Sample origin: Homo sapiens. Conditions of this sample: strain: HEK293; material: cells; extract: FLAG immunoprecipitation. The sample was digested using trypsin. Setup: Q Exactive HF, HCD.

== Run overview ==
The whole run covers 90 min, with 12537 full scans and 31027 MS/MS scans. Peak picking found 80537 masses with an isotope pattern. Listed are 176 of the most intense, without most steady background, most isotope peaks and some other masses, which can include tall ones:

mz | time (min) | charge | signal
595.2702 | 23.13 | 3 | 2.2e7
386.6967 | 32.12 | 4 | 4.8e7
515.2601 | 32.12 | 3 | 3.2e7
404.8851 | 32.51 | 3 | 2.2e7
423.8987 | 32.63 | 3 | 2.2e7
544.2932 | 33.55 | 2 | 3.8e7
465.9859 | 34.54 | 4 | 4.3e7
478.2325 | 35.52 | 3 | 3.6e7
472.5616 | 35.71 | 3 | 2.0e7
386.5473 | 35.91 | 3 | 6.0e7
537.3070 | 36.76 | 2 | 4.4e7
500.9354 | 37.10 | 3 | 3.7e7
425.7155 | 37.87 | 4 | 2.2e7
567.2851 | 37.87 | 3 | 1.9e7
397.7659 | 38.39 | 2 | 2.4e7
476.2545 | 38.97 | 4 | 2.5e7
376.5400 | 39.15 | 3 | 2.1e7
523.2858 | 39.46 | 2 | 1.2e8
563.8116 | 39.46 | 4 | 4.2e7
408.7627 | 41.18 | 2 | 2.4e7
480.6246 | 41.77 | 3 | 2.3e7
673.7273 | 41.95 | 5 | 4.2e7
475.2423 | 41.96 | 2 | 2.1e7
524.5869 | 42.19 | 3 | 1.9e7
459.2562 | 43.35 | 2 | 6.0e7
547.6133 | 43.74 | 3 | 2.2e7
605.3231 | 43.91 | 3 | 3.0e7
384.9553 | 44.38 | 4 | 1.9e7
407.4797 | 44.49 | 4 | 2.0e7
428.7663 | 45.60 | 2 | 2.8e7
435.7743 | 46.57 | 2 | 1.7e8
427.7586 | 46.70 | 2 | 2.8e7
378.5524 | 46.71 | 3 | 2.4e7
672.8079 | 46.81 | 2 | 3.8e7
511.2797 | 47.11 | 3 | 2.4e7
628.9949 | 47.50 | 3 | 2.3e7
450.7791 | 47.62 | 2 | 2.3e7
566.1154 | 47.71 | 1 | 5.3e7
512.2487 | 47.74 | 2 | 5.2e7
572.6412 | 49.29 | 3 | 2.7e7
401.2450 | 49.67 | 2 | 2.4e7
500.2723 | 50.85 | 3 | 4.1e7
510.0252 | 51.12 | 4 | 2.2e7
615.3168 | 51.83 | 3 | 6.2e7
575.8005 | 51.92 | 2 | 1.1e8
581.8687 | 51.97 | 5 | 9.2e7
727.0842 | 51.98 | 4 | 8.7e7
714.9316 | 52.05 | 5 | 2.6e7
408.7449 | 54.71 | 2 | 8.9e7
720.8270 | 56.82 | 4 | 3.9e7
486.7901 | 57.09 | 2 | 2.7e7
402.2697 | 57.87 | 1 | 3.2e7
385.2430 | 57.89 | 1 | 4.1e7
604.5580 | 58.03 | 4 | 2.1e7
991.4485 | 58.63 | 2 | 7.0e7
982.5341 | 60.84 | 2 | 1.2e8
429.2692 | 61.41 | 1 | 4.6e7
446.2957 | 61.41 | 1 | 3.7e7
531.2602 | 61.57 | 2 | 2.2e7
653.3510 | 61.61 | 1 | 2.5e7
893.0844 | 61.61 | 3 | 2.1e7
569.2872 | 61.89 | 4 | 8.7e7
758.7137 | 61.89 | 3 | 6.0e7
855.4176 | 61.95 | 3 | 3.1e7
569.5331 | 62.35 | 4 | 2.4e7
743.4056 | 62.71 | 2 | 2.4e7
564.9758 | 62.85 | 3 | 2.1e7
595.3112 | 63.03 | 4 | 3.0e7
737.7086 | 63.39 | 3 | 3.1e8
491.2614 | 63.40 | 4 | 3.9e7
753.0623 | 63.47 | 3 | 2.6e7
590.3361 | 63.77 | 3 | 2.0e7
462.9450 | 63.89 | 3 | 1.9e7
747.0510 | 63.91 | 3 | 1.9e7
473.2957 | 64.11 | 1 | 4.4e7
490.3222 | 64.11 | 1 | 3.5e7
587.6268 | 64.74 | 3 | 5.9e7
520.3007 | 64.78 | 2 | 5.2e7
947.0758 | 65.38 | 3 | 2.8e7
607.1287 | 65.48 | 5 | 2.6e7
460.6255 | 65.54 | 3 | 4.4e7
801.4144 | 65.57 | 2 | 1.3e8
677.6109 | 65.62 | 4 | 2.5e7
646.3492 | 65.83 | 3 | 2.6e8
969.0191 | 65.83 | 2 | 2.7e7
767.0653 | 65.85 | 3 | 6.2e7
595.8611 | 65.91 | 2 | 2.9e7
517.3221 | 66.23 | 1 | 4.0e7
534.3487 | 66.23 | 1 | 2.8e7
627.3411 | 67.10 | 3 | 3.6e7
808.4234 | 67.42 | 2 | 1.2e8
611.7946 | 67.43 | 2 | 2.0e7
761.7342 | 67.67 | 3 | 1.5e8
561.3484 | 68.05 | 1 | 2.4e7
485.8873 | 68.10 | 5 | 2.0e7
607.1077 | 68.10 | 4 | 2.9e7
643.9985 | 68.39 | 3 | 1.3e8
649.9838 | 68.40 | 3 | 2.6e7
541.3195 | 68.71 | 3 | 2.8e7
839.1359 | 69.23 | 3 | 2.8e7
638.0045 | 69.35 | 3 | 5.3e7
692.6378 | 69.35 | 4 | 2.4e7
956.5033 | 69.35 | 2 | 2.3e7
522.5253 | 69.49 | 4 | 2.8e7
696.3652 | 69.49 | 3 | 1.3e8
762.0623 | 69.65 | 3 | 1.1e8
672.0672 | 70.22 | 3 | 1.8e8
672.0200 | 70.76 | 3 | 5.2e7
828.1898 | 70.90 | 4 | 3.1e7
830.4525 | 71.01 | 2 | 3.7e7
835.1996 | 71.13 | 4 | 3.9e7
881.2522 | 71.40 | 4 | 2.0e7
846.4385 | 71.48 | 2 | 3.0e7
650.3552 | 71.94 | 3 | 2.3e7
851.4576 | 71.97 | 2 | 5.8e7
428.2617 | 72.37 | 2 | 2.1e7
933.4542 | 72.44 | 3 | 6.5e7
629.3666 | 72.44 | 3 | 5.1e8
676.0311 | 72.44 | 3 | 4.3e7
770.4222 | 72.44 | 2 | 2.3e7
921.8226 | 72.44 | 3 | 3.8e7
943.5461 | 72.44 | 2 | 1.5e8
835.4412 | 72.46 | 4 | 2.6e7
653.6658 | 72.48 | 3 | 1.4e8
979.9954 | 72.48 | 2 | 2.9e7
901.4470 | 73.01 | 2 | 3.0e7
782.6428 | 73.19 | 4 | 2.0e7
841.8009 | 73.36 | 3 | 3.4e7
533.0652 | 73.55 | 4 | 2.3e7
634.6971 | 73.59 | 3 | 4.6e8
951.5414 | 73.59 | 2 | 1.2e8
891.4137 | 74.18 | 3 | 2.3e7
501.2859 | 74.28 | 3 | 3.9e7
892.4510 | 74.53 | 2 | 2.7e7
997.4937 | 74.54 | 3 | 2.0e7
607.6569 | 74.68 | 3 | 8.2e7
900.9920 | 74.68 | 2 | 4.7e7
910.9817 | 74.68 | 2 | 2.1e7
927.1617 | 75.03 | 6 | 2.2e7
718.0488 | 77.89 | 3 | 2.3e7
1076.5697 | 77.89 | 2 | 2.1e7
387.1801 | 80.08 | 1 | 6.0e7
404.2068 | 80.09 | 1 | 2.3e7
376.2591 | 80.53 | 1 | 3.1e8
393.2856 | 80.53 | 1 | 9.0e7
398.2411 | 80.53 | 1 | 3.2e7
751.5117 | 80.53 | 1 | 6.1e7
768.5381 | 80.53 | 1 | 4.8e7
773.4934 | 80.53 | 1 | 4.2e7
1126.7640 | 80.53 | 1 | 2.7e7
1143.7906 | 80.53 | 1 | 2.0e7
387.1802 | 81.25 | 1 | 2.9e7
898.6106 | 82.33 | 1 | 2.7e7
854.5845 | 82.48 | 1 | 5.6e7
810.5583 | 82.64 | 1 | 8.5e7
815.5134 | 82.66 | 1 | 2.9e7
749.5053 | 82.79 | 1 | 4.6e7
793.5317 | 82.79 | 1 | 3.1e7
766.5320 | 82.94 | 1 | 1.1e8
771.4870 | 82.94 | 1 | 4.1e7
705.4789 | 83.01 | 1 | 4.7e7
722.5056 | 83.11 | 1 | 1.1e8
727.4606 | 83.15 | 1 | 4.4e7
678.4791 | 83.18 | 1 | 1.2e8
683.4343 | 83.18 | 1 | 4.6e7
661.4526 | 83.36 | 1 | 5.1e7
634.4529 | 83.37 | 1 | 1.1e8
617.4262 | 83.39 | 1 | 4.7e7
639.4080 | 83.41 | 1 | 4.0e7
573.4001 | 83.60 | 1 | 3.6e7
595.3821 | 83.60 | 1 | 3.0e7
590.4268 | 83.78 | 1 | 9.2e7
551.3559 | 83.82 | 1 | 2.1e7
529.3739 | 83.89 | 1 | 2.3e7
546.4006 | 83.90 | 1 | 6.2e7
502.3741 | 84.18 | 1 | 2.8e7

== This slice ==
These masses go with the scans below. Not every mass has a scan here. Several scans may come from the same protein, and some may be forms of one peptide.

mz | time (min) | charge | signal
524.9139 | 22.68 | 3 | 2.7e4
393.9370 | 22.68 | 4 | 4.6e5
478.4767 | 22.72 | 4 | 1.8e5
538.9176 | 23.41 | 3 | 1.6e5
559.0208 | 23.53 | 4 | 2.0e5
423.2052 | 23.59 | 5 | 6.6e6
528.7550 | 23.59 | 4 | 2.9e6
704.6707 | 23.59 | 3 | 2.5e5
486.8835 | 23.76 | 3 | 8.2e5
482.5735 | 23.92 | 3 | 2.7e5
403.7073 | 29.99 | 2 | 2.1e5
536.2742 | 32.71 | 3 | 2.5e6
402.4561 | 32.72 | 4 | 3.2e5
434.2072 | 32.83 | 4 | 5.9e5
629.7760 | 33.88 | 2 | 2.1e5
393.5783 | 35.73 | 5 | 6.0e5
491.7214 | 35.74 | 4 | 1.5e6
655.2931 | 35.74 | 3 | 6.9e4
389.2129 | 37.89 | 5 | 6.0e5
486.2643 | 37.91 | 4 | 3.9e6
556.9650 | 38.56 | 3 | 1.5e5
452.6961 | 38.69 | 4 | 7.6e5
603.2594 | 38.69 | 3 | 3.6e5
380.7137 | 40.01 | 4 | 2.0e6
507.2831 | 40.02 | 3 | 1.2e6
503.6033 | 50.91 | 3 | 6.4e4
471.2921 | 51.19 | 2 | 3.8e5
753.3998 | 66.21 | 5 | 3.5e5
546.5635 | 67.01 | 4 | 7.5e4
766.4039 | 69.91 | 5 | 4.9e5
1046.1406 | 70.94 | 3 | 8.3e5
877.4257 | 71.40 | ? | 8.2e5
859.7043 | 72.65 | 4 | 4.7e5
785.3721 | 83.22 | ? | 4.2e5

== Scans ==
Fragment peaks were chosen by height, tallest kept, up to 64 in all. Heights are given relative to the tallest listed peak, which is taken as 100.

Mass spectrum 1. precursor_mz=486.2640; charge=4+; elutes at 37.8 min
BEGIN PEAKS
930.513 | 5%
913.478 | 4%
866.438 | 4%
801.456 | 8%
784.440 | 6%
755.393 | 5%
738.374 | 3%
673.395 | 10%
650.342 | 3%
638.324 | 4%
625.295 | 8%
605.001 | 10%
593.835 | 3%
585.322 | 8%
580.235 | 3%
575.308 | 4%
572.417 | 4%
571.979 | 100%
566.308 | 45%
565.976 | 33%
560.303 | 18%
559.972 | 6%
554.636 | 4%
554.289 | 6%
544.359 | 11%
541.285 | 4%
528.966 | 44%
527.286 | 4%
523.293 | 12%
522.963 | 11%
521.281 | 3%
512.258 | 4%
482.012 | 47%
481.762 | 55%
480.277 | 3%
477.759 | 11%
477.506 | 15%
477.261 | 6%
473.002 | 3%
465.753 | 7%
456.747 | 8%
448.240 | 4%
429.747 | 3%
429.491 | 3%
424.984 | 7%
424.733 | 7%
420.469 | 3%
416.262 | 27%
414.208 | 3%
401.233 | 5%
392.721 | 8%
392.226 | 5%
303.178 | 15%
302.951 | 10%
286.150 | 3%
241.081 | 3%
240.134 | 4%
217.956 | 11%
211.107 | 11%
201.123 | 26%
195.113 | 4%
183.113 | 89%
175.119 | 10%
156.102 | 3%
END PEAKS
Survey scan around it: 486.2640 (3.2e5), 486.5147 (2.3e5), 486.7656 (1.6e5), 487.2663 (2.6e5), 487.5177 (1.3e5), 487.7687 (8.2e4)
Match: EVEERLQKEQEKLQR
How sure: 0.99
Protein: Eukaryotic translation initiation factor 4B (EIF4B, P23588)
Interpreted peaks: 175.12 -> y1; 201.12 -> a2; 211.11 -> b2-H2O; 286.15 -> y2-NH3; 303.18 -> y2; 392.23 -> y6-H2O^2; 392.72 -> y6-NH3^2; 401.23 -> y6^2; 416.26 -> y3; 456.75 -> y7-H2O^2; 465.75 -> y7^2; 481.76 -> parent-H2O^4; 482.01 -> parent-NH3^4; 521.28 -> y8-NH3^2; 528.97 -> y12^3; 544.36 -> y4; 571.98 -> y13^3; 585.32 -> y9-NH3^2; 593.84 -> y9^2; 605.00 -> y14^3; 625.30 -> b5-H2O; 673.40 -> y5; 738.37 -> b6-H2O; 755.39 -> b12-NH3^2; 784.44 -> y6-NH3; 801.46 -> y6; 866.44 -> b7-H2O; 913.48 -> y7-NH3; 930.51 -> y7

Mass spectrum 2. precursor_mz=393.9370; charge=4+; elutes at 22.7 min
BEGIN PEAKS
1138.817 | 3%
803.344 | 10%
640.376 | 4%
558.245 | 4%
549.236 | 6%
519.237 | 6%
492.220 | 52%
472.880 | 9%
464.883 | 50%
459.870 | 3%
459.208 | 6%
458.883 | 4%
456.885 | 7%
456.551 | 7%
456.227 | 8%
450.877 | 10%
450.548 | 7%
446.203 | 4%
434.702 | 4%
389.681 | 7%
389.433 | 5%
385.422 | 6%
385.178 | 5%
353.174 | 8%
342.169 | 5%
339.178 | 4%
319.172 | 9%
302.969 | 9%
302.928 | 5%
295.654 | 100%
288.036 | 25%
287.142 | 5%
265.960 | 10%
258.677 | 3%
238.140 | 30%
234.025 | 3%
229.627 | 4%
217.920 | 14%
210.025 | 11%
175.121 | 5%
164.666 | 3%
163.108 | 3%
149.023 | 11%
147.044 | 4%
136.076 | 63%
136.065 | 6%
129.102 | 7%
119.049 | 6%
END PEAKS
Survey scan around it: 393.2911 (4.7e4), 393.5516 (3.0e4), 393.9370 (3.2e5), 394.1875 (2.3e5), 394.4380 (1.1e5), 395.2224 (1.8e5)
Match: YGGRDRYDDRGSR
How sure: 0.99
Protein: Eukaryotic translation initiation factor 4B (EIF4B, P23588)
Interpreted peaks: 136.08 -> Y immonium; 175.12 -> y1; 229.63 -> y4-NH3^2; 238.14 -> y4^2; 287.14 -> y5-NH3^2; 295.65 -> y5^2; 319.17 -> y3; 342.17 -> y8^3; 353.17 -> b6^2; 389.43 -> parent-H2O^4; 389.68 -> parent-NH3^4; 434.70 -> b7^2; 492.22 -> b8^2; 549.24 -> b5

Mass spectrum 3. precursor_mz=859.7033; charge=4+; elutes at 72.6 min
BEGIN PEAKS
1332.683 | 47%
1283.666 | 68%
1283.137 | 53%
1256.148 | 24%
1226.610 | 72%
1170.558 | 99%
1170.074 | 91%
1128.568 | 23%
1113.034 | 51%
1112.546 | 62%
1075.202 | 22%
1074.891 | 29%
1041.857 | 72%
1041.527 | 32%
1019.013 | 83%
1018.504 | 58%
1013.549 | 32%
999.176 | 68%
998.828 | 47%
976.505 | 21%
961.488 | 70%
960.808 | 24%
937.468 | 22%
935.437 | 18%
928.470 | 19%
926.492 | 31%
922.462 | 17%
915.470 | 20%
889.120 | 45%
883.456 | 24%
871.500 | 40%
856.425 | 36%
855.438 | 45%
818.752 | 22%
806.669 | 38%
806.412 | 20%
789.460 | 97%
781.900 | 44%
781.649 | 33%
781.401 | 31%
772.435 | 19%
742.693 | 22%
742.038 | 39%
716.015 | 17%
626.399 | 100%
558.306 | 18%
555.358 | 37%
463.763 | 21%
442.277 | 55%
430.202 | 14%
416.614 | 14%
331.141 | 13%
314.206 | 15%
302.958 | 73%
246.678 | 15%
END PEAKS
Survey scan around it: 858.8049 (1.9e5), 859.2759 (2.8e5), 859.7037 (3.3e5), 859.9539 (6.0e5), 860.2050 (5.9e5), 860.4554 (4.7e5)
Match: TLVKNCIVLIDSTPYRQWYESHYALPLGR
How sure: 0.99
Protein: Small ribosomal subunit protein eS8 (RPS8, P62241)
Interpreted peaks: 314.21 -> b3; 331.14 -> internal NCI; 442.28 -> y4; 463.76 -> y8^2; 555.36 -> y5; 626.40 -> y6; 742.04 -> y18^3; 772.44 -> b7; 781.40 -> y26^4; 781.65 -> y26^4 iso1; 781.90 -> y26^4 iso2; 789.46 -> y7; 855.44 -> parent-NH3^4; 871.50 -> b8; 926.49 -> y23^3; 937.47 -> b23^3; 960.81 -> y24^3; 961.49 -> y15-NH3^2; 998.83 -> b25^3; 1013.55 -> y9; 1018.50 -> y16^2; 1019.01 -> y16^2 iso1; 1041.53 -> y26^3; 1041.86 -> y26^3 iso1; 1112.55 -> y18^2; 1170.07 -> y19^2; 1226.61 -> y20^2; 1283.14 -> y21^2; 1332.68 -> y22^2

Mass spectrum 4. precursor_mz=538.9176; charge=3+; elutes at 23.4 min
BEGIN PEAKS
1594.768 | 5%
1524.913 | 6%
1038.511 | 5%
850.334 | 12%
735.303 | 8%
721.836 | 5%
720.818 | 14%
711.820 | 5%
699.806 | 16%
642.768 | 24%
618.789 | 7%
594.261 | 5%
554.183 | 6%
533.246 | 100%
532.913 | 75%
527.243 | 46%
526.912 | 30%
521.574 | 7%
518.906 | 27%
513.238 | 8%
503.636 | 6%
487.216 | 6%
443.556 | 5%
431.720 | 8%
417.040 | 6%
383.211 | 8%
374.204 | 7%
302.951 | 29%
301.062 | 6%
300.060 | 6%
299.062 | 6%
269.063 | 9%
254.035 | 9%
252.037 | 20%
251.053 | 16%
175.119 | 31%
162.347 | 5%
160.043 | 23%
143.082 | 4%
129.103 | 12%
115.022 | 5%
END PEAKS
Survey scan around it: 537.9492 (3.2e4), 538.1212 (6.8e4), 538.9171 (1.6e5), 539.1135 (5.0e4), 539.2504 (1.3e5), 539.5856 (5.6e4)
Match: GGGDRYEDRYDRR
How sure: 0.90
Protein: Eukaryotic translation initiation factor 4B (EIF4B, P23588)
Interpreted peaks: 175.12 -> y1; 374.20 -> y5-H2O^2; 383.21 -> y5^2; 431.72 -> y6-H2O^2; 532.91 -> parent-H2O^3; 533.25 -> parent-NH3^3; 642.77 -> b11^2; 711.82 -> b12-H2O^2; 720.82 -> b12^2; 735.30 -> b7; 850.33 -> b8

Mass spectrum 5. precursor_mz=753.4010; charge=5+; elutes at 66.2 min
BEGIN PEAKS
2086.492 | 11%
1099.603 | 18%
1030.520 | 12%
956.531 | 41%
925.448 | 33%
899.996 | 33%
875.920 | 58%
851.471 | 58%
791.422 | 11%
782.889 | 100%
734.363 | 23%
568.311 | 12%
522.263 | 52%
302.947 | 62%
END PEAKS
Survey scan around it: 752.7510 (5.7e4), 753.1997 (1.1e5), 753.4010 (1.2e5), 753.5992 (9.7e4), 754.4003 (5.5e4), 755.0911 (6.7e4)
Match: RKPDGTTTLGLLHPVDPIVGEPGYC(cam)PVRLGMTTGR selected as M+2
How sure: 0.60
Protein: Bromodomain-containing protein 7 (BRD7, Q9NPI1), if the peptide is right
Interpreted peaks: 522.26 -> y14^3; 734.36 -> y13^2; 782.89 -> y14^2; 851.47 -> b16^2; 875.92 -> y16^2; 900.00 -> b17^2; 925.45 -> y17^2; 956.53 -> b18^2; 1030.52 -> y19^2

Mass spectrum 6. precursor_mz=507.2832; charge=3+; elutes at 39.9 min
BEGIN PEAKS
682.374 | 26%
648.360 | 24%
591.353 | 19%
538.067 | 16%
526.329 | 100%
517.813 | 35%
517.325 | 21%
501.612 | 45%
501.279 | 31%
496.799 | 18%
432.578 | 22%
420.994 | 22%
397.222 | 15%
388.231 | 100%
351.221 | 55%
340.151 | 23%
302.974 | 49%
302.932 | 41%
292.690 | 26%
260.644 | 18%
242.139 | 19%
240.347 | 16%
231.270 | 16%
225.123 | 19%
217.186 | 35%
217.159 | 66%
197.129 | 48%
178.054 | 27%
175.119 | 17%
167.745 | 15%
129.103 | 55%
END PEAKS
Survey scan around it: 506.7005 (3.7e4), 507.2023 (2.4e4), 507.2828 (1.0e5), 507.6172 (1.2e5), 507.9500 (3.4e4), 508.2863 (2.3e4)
Match: (pyro)-QLDEPKLERRPR
How sure: 0.90
Protein: Eukaryotic translation initiation factor 4B (EIF4B, P23588)
Interpreted peaks: 175.12 -> y1; 197.13 -> a2; 225.12 -> b2; 292.69 -> y4^2; 340.15 -> b3; 432.58 -> y10^3; 501.28 -> parent-H2O^3; 501.61 -> parent-NH3^3; 517.33 -> y8-H2O^2; 517.81 -> y8-NH3^2; 526.33 -> y8^2; 648.36 -> y10^2

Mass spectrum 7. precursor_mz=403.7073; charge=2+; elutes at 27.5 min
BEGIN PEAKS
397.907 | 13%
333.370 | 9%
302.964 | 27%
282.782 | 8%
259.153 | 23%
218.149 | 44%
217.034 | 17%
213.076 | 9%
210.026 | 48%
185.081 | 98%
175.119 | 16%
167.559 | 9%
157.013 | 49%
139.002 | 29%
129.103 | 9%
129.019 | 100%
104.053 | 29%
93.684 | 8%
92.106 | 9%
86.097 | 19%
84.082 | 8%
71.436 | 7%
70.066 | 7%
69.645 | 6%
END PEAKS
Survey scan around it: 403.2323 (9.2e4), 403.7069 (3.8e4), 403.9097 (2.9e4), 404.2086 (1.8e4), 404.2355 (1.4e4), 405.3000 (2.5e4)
Match: unidentified

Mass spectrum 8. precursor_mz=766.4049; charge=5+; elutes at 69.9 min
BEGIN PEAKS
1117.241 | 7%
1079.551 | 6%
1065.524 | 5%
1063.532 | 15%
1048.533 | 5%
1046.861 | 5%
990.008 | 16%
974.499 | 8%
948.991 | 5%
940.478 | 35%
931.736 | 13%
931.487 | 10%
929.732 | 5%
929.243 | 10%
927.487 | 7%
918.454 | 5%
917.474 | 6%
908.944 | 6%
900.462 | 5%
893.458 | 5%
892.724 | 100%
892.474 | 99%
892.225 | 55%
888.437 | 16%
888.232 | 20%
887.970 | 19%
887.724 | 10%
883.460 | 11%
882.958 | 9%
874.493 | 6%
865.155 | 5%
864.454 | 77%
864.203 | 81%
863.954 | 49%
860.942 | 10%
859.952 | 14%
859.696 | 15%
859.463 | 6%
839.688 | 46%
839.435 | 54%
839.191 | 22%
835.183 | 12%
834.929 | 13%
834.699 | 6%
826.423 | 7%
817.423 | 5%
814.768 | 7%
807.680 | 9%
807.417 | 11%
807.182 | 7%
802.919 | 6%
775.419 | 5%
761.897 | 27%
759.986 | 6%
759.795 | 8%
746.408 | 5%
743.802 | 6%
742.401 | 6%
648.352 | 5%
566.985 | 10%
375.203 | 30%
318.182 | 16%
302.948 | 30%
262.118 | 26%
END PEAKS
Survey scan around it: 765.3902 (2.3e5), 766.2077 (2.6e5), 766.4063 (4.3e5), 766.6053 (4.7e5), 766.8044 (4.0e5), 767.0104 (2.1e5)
Match: unknown

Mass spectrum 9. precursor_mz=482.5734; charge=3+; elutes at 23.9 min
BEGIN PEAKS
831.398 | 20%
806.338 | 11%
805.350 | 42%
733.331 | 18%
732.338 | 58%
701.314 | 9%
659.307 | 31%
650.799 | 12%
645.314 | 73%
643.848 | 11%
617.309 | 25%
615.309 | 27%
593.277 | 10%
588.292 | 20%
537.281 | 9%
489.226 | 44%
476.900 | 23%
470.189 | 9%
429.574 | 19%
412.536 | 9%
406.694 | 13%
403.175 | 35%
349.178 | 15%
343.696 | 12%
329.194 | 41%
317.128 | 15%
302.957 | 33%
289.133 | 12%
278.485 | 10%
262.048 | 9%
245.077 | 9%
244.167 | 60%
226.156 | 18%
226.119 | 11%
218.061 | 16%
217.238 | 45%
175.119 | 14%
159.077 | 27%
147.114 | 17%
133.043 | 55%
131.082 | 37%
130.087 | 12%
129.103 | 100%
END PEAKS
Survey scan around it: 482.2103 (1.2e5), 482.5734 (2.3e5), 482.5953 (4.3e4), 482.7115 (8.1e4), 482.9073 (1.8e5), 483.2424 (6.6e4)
Match: KDENKVDGMNAPK
How sure: 0.99
Protein: Eukaryotic translation initiation factor 4B (EIF4B, P23588)
Interpreted peaks: 129.10 -> y1-H2O; 130.09 -> y1-NH3; 147.11 -> y1; 226.12 -> b2-H2O; 226.16 -> y2-H2O; 244.17 -> y2; 317.13 -> internal MNA; 349.18 -> b6-NH3^2; 406.69 -> b7-NH3^2; 470.19 -> b4-NH3; 476.90 -> parent-NH3^3; 537.28 -> y10^2; 593.28 -> y11-NH3^2; 615.31 -> b5; 617.31 -> y6; 650.80 -> y12-NH3^2; 659.31 -> y12^2; 732.34 -> y7; 831.40 -> y8
Likely interfering peptide: SAC(cam)GVC(cam)PGR [z=2] - 159.08 -> b2; 175.12 -> y1; 329.19 -> y3; 489.23 -> y4; 588.29 -> y5; 645.31 -> y6; 805.35 -> y7

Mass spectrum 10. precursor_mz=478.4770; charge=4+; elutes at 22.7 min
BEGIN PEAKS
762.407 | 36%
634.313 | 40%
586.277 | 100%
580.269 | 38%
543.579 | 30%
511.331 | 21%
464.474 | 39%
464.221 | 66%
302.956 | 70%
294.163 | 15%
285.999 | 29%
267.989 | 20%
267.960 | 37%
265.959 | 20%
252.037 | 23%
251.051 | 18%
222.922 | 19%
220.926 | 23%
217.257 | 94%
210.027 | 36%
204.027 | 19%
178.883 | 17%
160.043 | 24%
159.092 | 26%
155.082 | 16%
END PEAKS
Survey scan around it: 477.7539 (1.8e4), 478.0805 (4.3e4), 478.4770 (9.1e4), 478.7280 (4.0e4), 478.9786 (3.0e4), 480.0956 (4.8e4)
Match: GPGDGGNRDHWKESDRK
How sure: 0.60
Protein: Eukaryotic translation initiation factor 4B (EIF4B, P23588), if the peptide is right
Interpreted peaks: 155.08 -> b2; 159.09 -> W immonium; 464.22 -> y16^4; 464.47 -> y16^4 iso1; 586.28 -> y15^3; 634.31 -> y5; 762.41 -> y6

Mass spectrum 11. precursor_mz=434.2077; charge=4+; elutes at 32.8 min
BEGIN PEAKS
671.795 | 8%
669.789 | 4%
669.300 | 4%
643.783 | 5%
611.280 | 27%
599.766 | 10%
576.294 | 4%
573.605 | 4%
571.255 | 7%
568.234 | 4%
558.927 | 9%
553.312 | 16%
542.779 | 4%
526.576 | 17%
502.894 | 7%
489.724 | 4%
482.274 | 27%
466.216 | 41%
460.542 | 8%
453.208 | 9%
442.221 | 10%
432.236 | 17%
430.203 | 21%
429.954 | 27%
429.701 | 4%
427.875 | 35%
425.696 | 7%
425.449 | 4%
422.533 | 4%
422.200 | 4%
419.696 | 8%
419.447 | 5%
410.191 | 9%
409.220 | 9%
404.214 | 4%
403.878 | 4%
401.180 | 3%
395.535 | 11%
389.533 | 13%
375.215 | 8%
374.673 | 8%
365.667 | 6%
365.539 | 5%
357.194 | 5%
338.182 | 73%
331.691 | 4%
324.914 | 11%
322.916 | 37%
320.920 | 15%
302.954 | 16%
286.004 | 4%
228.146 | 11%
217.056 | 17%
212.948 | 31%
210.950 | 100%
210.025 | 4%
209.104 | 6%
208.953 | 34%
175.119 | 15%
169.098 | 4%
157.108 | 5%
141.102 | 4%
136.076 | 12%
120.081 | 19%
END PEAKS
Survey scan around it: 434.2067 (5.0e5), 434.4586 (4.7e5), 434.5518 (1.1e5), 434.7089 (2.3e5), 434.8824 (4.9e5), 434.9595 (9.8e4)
Match: RAFGSGYRRDDDYR
How sure: 0.99
Protein: Eukaryotic translation initiation factor 4B (EIF4B, P23588)
Interpreted peaks: 120.08 -> F immonium; 136.08 -> Y immonium; 157.11 -> y1-H2O; 175.12 -> y1; 228.15 -> b2; 338.18 -> y2; 375.22 -> b3; 389.53 -> b10^3; 427.88 -> b11^3; 429.70 -> parent-H2O^4; 429.95 -> parent-NH3^4; 430.20 -> parent-NH3^4 iso1; 432.24 -> b4; 453.21 -> y3; 466.22 -> b12^3; 489.72 -> y7-NH3^2; 502.89 -> y12^3; 526.58 -> y13^3; 568.23 -> y4; 571.26 -> y8-NH3^2; 576.29 -> b6; 599.77 -> y9-NH3^2; 671.80 -> y11-NH3^2

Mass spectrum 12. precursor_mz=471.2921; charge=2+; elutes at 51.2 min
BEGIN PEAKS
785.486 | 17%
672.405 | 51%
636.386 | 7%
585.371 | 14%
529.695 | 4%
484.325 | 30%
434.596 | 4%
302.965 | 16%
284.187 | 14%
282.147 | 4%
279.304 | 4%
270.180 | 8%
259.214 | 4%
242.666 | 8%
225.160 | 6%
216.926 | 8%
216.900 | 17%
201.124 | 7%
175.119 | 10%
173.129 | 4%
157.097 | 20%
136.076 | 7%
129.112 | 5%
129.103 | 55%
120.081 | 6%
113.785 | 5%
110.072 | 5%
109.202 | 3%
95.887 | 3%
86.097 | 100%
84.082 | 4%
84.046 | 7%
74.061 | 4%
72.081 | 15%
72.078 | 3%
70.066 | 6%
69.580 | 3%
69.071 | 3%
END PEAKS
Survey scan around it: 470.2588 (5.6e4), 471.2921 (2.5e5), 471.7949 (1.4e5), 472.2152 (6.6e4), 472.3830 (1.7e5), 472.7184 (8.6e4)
Match: GVISTPVIR
How sure: 0.99
Protein: Constitutive coactivator of PPAR-gamma-like protein 1 (FAM120A, Q9NZB2)
Interpreted peaks: 70.07 -> P immonium; 72.08 -> V immonium; 74.06 -> T immonium; 86.10 -> L/I immonium; 129.10 -> a2; 129.11 -> R immonium; 157.10 -> b2; 173.13 -> internal IS-CO; 175.12 -> y1; 201.12 -> internal IS; 242.67 -> y4^2; 270.18 -> b3; 284.19 -> y5-H2O^2; 484.33 -> y4; 585.37 -> y5; 672.41 -> y6; 785.49 -> y7

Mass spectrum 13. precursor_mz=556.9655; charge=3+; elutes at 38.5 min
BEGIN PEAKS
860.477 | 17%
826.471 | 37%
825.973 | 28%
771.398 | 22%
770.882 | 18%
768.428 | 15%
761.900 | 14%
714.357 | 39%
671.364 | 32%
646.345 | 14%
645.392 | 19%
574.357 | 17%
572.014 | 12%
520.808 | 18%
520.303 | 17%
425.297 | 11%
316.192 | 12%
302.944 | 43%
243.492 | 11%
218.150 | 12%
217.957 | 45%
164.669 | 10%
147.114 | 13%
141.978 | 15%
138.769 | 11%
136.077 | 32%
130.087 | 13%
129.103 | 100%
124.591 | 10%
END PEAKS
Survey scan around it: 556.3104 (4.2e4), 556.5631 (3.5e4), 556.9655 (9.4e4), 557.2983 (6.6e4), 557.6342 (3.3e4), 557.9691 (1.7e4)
Match: KLSSETYSQAKDLAK
How sure: 0.99
Protein: RNA cytosine C(5)-methyltransferase NSUN2 (NSUN2, Q08J23)
Interpreted peaks: 129.10 -> y1-H2O; 130.09 -> y1-NH3; 136.08 -> Y immonium; 147.11 -> y1; 218.15 -> y2; 574.36 -> y5; 645.39 -> y6; 646.35 -> b6; 714.36 -> y13^2; 761.90 -> b14^2; 770.88 -> y14^2; 860.48 -> y8

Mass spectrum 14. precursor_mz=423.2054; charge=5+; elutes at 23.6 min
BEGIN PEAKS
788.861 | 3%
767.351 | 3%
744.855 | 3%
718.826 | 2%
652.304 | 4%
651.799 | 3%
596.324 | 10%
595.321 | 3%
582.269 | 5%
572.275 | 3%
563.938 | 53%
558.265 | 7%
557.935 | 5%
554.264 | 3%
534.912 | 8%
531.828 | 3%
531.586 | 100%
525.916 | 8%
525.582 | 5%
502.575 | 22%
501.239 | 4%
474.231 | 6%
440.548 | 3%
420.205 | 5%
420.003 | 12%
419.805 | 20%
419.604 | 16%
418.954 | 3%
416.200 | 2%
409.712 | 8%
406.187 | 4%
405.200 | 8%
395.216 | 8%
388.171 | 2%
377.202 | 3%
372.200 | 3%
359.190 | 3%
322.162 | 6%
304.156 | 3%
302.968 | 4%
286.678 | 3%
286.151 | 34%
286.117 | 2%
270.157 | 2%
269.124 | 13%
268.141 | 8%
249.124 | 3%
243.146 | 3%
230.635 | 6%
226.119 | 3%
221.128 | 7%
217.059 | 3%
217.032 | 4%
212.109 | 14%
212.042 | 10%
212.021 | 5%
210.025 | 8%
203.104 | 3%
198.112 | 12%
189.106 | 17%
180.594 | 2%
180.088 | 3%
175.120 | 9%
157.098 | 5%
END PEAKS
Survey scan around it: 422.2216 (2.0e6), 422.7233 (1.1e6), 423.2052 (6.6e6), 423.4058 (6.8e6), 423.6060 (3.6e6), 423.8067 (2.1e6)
Match: ERHPSWRSEETQERER
How sure: 0.99
Protein: Eukaryotic translation initiation factor 4B (EIF4B, P23588)
Interpreted peaks: 175.12 -> y1; 203.10 -> b5^3; 212.11 -> b3^2; 230.64 -> y3^2; 268.14 -> b2-H2O; 269.12 -> b2-NH3; 286.15 -> b2; 359.19 -> y5^2; 395.22 -> a3; 405.20 -> b3-H2O; 406.19 -> b3-NH3; 409.71 -> y6^2; 419.60 -> parent-H2O^5; 419.81 -> parent-NH3^5; 420.00 -> parent-NH3^5 iso1; 420.21 -> parent-NH3^5 iso2; 440.55 -> y10^3; 474.23 -> y7^2; 502.58 -> y11^3; 531.59 -> y12^3; 563.94 -> y13^3; 572.28 -> y4-NH3; 582.27 -> y9^2

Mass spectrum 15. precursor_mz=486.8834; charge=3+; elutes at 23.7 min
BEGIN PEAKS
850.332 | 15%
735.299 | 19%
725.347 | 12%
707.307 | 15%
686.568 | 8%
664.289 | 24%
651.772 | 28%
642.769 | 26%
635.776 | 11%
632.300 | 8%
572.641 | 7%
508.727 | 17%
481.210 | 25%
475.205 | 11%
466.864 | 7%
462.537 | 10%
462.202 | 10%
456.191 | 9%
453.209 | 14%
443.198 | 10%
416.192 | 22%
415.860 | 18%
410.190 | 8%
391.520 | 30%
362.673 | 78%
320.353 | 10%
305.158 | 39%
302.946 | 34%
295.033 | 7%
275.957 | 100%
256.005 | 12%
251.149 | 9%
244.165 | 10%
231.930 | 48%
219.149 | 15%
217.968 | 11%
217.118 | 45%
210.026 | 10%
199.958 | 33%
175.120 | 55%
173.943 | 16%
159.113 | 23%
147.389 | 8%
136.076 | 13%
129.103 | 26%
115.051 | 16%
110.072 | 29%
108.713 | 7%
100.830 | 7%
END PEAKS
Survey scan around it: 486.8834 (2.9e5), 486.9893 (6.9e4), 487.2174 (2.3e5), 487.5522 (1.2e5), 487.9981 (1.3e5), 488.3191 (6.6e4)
Relative to scan 4, the neutral mass is about 156.10 Da lighter. The peaks in common include scan 4's b7, b8, b11^2 and y1. Shifted by that mass, divided by the ion's charge: scan 4's y5^2 to 305.16 (y4^2 here).
Match: GGGDRYEDRYDR
How sure: 0.99
Protein: Eukaryotic translation initiation factor 4B (EIF4B, P23588)
Interpreted peaks: 115.05 -> b2; 136.08 -> Y immonium; 175.12 -> y1; 305.16 -> y4^2; 362.67 -> y5^2; 443.20 -> b5; 453.21 -> y3; 481.21 -> parent-NH3^3; 508.73 -> y7^2; 635.78 -> y9-NH3^2; 642.77 -> b11^2; 664.29 -> y10-NH3^2; 707.31 -> y5-NH3; 735.30 -> b7; 850.33 -> b8

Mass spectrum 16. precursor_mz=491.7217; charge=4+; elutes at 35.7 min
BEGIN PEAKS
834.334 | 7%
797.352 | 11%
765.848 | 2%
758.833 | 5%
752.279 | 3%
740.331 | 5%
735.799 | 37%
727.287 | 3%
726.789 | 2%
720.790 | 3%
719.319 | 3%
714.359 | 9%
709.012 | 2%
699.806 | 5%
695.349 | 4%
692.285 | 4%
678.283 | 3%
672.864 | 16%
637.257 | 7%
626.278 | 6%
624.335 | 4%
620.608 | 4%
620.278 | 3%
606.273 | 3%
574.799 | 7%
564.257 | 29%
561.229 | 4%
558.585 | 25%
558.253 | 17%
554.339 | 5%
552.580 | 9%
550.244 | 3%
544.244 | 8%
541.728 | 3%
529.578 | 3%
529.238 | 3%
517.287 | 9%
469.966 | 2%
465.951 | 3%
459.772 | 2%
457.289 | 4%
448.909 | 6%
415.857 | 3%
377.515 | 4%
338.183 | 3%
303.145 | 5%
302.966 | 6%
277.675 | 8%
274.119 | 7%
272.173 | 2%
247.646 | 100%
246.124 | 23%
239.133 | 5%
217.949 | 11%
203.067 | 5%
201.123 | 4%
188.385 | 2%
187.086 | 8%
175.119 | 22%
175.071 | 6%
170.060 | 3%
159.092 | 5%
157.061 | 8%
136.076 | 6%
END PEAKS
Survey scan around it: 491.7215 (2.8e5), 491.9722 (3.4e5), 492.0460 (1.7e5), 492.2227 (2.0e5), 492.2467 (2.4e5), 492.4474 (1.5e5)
Match: SWSSRDDYSRDDYRR
How sure: 0.99
Protein: Eukaryotic translation initiation factor 4B (EIF4B, P23588)
Interpreted peaks: 136.08 -> Y immonium; 157.06 -> internal SS-H2O; 159.09 -> W immonium; 175.07 -> internal SS; 175.12 -> y1; 239.13 -> y3-NH3^2; 246.12 -> a2; 247.65 -> y3^2; 274.12 -> b2; 377.52 -> y8^3; 415.86 -> y9^3; 469.97 -> y14^4; 564.26 -> y13^3; 626.28 -> y14^3; 678.28 -> b11^2; 719.32 -> b6; 726.79 -> b12-H2O^2; 727.29 -> b12-NH3^2; 735.80 -> b12^2; 758.83 -> y11^2; 834.33 -> b7

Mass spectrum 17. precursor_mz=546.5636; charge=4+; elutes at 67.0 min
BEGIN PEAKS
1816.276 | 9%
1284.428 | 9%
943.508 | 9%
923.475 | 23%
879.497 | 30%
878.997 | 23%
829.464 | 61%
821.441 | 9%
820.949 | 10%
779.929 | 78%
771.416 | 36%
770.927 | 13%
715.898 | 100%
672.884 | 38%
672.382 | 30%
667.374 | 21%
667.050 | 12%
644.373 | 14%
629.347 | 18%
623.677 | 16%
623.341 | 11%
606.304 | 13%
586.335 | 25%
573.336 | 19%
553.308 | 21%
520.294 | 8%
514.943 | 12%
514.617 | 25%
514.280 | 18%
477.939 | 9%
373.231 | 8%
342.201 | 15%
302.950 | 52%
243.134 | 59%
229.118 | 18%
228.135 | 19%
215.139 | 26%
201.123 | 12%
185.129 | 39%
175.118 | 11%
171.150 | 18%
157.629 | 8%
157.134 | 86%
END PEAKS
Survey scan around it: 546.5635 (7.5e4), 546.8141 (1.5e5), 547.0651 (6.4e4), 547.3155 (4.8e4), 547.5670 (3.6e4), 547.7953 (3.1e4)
Match: ALLEVVQSGGKNIELAVMRR
How sure: 0.90
Protein: Proteasome subunit alpha type-7 (PSMA7, O14818)
Interpreted peaks: 157.13 -> a2; 175.12 -> y1; 185.13 -> b2; 201.12 -> internal EV-CO; 215.14 -> internal LE-CO; 228.14 -> internal VQ; 229.12 -> internal EV; 243.13 -> internal LE; 342.20 -> internal LEV; 373.23 -> y6^2; 520.29 -> y14^3; 553.31 -> y15^3; 586.34 -> y16^3; 629.35 -> y17^3; 667.05 -> y18^3; 672.38 -> y12^2; 672.88 -> y12^2 iso1; 715.90 -> y13^2; 770.93 -> y14-H2O^2; 771.42 -> y14-NH3^2; 779.93 -> y14^2; 820.95 -> y15-NH3^2; 829.46 -> y15^2; 879.00 -> y16^2; 879.50 -> b9-H2O; 943.51 -> y17^2

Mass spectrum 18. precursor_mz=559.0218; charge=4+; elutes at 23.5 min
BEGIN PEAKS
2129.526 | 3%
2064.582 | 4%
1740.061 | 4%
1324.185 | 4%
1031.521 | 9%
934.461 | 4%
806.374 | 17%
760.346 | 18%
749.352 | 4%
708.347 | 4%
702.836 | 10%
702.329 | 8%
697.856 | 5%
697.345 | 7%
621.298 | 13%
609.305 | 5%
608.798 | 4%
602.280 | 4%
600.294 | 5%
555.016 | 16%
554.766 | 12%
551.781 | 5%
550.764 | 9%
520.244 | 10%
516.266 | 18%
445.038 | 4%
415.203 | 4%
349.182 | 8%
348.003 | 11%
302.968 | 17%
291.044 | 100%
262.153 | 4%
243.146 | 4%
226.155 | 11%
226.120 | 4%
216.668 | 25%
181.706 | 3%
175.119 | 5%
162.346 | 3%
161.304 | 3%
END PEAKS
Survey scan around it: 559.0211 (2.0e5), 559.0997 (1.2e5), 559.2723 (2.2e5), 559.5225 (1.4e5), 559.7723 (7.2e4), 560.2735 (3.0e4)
Match: KDENKVDGMNAPKGQTGNSSR
How sure: 0.99
Protein: Eukaryotic translation initiation factor 4B (EIF4B, P23588)
Interpreted peaks: 175.12 -> y1; 226.12 -> b2-H2O; 226.16 -> internal PK; 243.15 -> internal NK; 262.15 -> y2; 349.18 -> y3; 415.20 -> b7^2; 516.27 -> y10^2; 520.24 -> y5; 551.78 -> y11^2; 554.77 -> parent-NH3^4; 555.02 -> parent-NH3^4 iso1; 600.29 -> y12-NH3^2; 608.80 -> y12^2; 609.31 -> y12^2 iso1; 621.30 -> y6; 697.35 -> b6-NH3; 702.33 -> y20^3; 702.84 -> y14^2; 749.35 -> y7; 760.35 -> y15^2; 806.37 -> y8; 934.46 -> y9; 1031.52 -> y10

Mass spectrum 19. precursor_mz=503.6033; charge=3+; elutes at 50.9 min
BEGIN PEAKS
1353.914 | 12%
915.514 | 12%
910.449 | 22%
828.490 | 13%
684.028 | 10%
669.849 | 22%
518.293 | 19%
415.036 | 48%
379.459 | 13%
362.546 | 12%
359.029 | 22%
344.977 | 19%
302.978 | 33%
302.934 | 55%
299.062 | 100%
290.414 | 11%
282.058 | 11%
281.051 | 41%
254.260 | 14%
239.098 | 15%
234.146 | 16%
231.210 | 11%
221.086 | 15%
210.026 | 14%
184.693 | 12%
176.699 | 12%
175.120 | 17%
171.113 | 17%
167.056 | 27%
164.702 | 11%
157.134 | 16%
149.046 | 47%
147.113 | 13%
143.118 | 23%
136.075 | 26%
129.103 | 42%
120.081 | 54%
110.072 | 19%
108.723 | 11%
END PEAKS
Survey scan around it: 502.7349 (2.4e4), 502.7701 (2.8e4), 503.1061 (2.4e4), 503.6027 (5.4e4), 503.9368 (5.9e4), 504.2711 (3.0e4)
Match: VASAAAKSALEEFSK
How sure: 0.90
Protein: SWI/SNF complex subunit SMARCC2 (SMARCC2, Q8TAQ2)
Interpreted peaks: 120.08 -> F immonium; 129.10 -> y1-H2O; 143.12 -> a2; 147.11 -> y1; 171.11 -> b2; 234.15 -> y2; 669.85 -> y13^2; 910.45 -> y8

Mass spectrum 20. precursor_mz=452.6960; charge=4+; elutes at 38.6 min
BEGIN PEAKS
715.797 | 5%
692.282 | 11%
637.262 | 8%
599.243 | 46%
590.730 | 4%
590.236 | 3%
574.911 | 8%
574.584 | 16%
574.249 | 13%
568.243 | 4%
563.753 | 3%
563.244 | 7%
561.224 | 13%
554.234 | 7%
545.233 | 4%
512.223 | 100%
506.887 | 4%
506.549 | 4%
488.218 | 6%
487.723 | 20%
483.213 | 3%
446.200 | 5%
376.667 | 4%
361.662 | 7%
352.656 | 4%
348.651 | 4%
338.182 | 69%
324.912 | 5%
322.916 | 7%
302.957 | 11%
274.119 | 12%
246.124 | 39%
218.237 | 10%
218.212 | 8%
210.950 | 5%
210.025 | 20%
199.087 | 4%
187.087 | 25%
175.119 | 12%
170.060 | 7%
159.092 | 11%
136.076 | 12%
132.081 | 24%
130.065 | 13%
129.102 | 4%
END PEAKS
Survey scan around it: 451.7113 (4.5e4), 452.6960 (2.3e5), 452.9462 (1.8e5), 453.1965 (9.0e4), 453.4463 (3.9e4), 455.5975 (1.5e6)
Compared with scan 16, the neutral mass is about 156.10 Da lighter. Shared peaks include scan 16's b2 and y1. Shifted by that mass, divided by the ion's charge: that scan's y13^3 to 512.22 (y12^3 here), y14^3 to 574.25 (y13^3 here).
Match: SWSSRDDYSRDDYR
How sure: 0.99
Protein: Eukaryotic translation initiation factor 4B (EIF4B, P23588)
Interpreted peaks: 136.08 -> Y immonium; 159.09 -> W immonium; 175.12 -> y1; 246.12 -> a2; 274.12 -> b2; 338.18 -> y2; 446.20 -> internal SSRD; 483.21 -> y11^3; 487.72 -> y7^2; 512.22 -> y12^3; 545.23 -> y8^2; 568.24 -> y4; 574.25 -> y13^3; 574.58 -> y13^3 iso1; 715.80 -> y11-NH3^2

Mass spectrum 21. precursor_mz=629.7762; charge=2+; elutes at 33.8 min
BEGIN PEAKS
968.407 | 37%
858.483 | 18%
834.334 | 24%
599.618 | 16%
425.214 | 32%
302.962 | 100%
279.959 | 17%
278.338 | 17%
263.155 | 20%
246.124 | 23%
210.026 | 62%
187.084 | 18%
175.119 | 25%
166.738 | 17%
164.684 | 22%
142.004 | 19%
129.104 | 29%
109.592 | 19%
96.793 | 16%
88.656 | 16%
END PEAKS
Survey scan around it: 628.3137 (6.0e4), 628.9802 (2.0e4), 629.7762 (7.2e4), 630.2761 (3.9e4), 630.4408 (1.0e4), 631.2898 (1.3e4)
Match: SWSSRDDYSR
How sure: 0.60
Protein: Eukaryotic translation initiation factor 4B (EIF4B, P23588), if the peptide is right
Interpreted peaks: 175.12 -> y1; 246.12 -> a2; 425.21 -> y3; 834.33 -> b7; 968.41 -> y8-NH3

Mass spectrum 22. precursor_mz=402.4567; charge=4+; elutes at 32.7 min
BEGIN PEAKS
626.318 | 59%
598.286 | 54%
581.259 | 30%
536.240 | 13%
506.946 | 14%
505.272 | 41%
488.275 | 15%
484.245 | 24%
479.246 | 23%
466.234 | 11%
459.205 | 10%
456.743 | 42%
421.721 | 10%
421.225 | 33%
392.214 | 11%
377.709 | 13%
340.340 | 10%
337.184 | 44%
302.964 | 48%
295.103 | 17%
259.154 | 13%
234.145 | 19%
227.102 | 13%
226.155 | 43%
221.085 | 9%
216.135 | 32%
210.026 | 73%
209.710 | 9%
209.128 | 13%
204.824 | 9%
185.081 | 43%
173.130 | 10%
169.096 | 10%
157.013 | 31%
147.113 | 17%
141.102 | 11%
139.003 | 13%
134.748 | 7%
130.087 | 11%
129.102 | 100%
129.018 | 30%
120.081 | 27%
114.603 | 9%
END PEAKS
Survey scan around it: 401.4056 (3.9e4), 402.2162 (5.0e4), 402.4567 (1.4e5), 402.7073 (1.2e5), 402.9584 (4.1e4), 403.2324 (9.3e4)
Match: KPEENPASKFSSASK
How sure: 0.99
Protein: Eukaryotic translation initiation factor 4B (EIF4B, P23588)
Interpreted peaks: 120.08 -> F immonium; 129.10 -> y1-H2O; 130.09 -> y1-NH3; 147.11 -> y1; 169.10 -> b3-H2O^2; 209.13 -> b2-NH3; 216.14 -> y2-H2O; 226.16 -> b2; 227.10 -> internal PE; 234.15 -> y2; 337.18 -> y10^3; 377.71 -> y7^2; 392.21 -> y4; 421.23 -> y8^2; 456.74 -> y9^2; 466.23 -> b4-H2O; 479.25 -> y5; 484.25 -> b4; 505.27 -> y10^2; 581.26 -> b5-NH3; 598.29 -> b5; 626.32 -> y6

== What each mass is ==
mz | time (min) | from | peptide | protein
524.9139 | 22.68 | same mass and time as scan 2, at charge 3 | YGGRDRYDDRGSR | EIF4B
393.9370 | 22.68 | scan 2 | YGGRDRYDDRGSR | EIF4B
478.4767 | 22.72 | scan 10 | GPGDGGNRDHWKESDRK (uncertain) | EIF4B, if the peptide is right
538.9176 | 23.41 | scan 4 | GGGDRYEDRYDRR | EIF4B
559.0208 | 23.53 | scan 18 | KDENKVDGMNAPKGQTGNSSR | EIF4B
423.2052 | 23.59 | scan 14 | ERHPSWRSEETQERER | EIF4B
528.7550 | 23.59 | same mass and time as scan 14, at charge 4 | ERHPSWRSEETQERER | EIF4B
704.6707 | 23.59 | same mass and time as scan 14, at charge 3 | ERHPSWRSEETQERER | EIF4B
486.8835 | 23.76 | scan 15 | GGGDRYEDRYDR | EIF4B
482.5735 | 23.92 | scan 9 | KDENKVDGMNAPK | EIF4B
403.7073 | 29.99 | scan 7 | not assigned | -
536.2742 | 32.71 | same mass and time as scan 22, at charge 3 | KPEENPASKFSSASK | EIF4B
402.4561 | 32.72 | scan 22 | KPEENPASKFSSASK | EIF4B
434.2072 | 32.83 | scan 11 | RAFGSGYRRDDDYR | EIF4B
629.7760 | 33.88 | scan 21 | SWSSRDDYSR (uncertain) | EIF4B, if the peptide is right
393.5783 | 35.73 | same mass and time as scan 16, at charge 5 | SWSSRDDYSRDDYRR | EIF4B
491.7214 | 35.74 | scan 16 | SWSSRDDYSRDDYRR | EIF4B
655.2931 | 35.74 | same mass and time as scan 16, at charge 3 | SWSSRDDYSRDDYRR | EIF4B
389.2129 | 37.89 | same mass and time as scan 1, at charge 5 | EVEERLQKEQEKLQR | EIF4B
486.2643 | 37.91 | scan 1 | EVEERLQKEQEKLQR | EIF4B
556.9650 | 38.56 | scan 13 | KLSSETYSQAKDLAK | NSUN2
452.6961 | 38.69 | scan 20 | SWSSRDDYSRDDYR | EIF4B
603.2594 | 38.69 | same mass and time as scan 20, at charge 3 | SWSSRDDYSRDDYR | EIF4B
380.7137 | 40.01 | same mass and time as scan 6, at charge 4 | (pyro)-QLDEPKLERRPR | EIF4B
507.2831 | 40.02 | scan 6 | (pyro)-QLDEPKLERRPR | EIF4B
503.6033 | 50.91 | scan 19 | VASAAAKSALEEFSK | SMARCC2
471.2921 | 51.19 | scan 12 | GVISTPVIR | FAM120A
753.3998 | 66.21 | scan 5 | RKPDGTTTLGLLHPVDPIVGEPGYC(cam)PVRLGMTTGR selected as M+2 (uncertain) | BRD7, if the peptide is right
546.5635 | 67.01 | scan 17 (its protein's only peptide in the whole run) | ALLEVVQSGGKNIELAVMRR | PSMA7 (rests on one peptide)
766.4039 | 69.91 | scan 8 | not assigned | -
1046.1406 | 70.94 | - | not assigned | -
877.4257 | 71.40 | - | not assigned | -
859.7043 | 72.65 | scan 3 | TLVKNCIVLIDSTPYRQWYESHYALPLGR | RPS8
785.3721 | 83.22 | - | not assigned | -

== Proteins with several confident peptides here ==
- Scans 1, 2, 4, 6, 9, 11, 14, 15, 16, 18, 20 and 22: 12 peptides of Eukaryotic translation initiation factor 4B (EIF4B, P23588). These scans cover residues 252-264, 279-305, 309-323, 375-417, 525-545 and 578-592 of its 611 residues. Scans 10 and 21 may belong here too.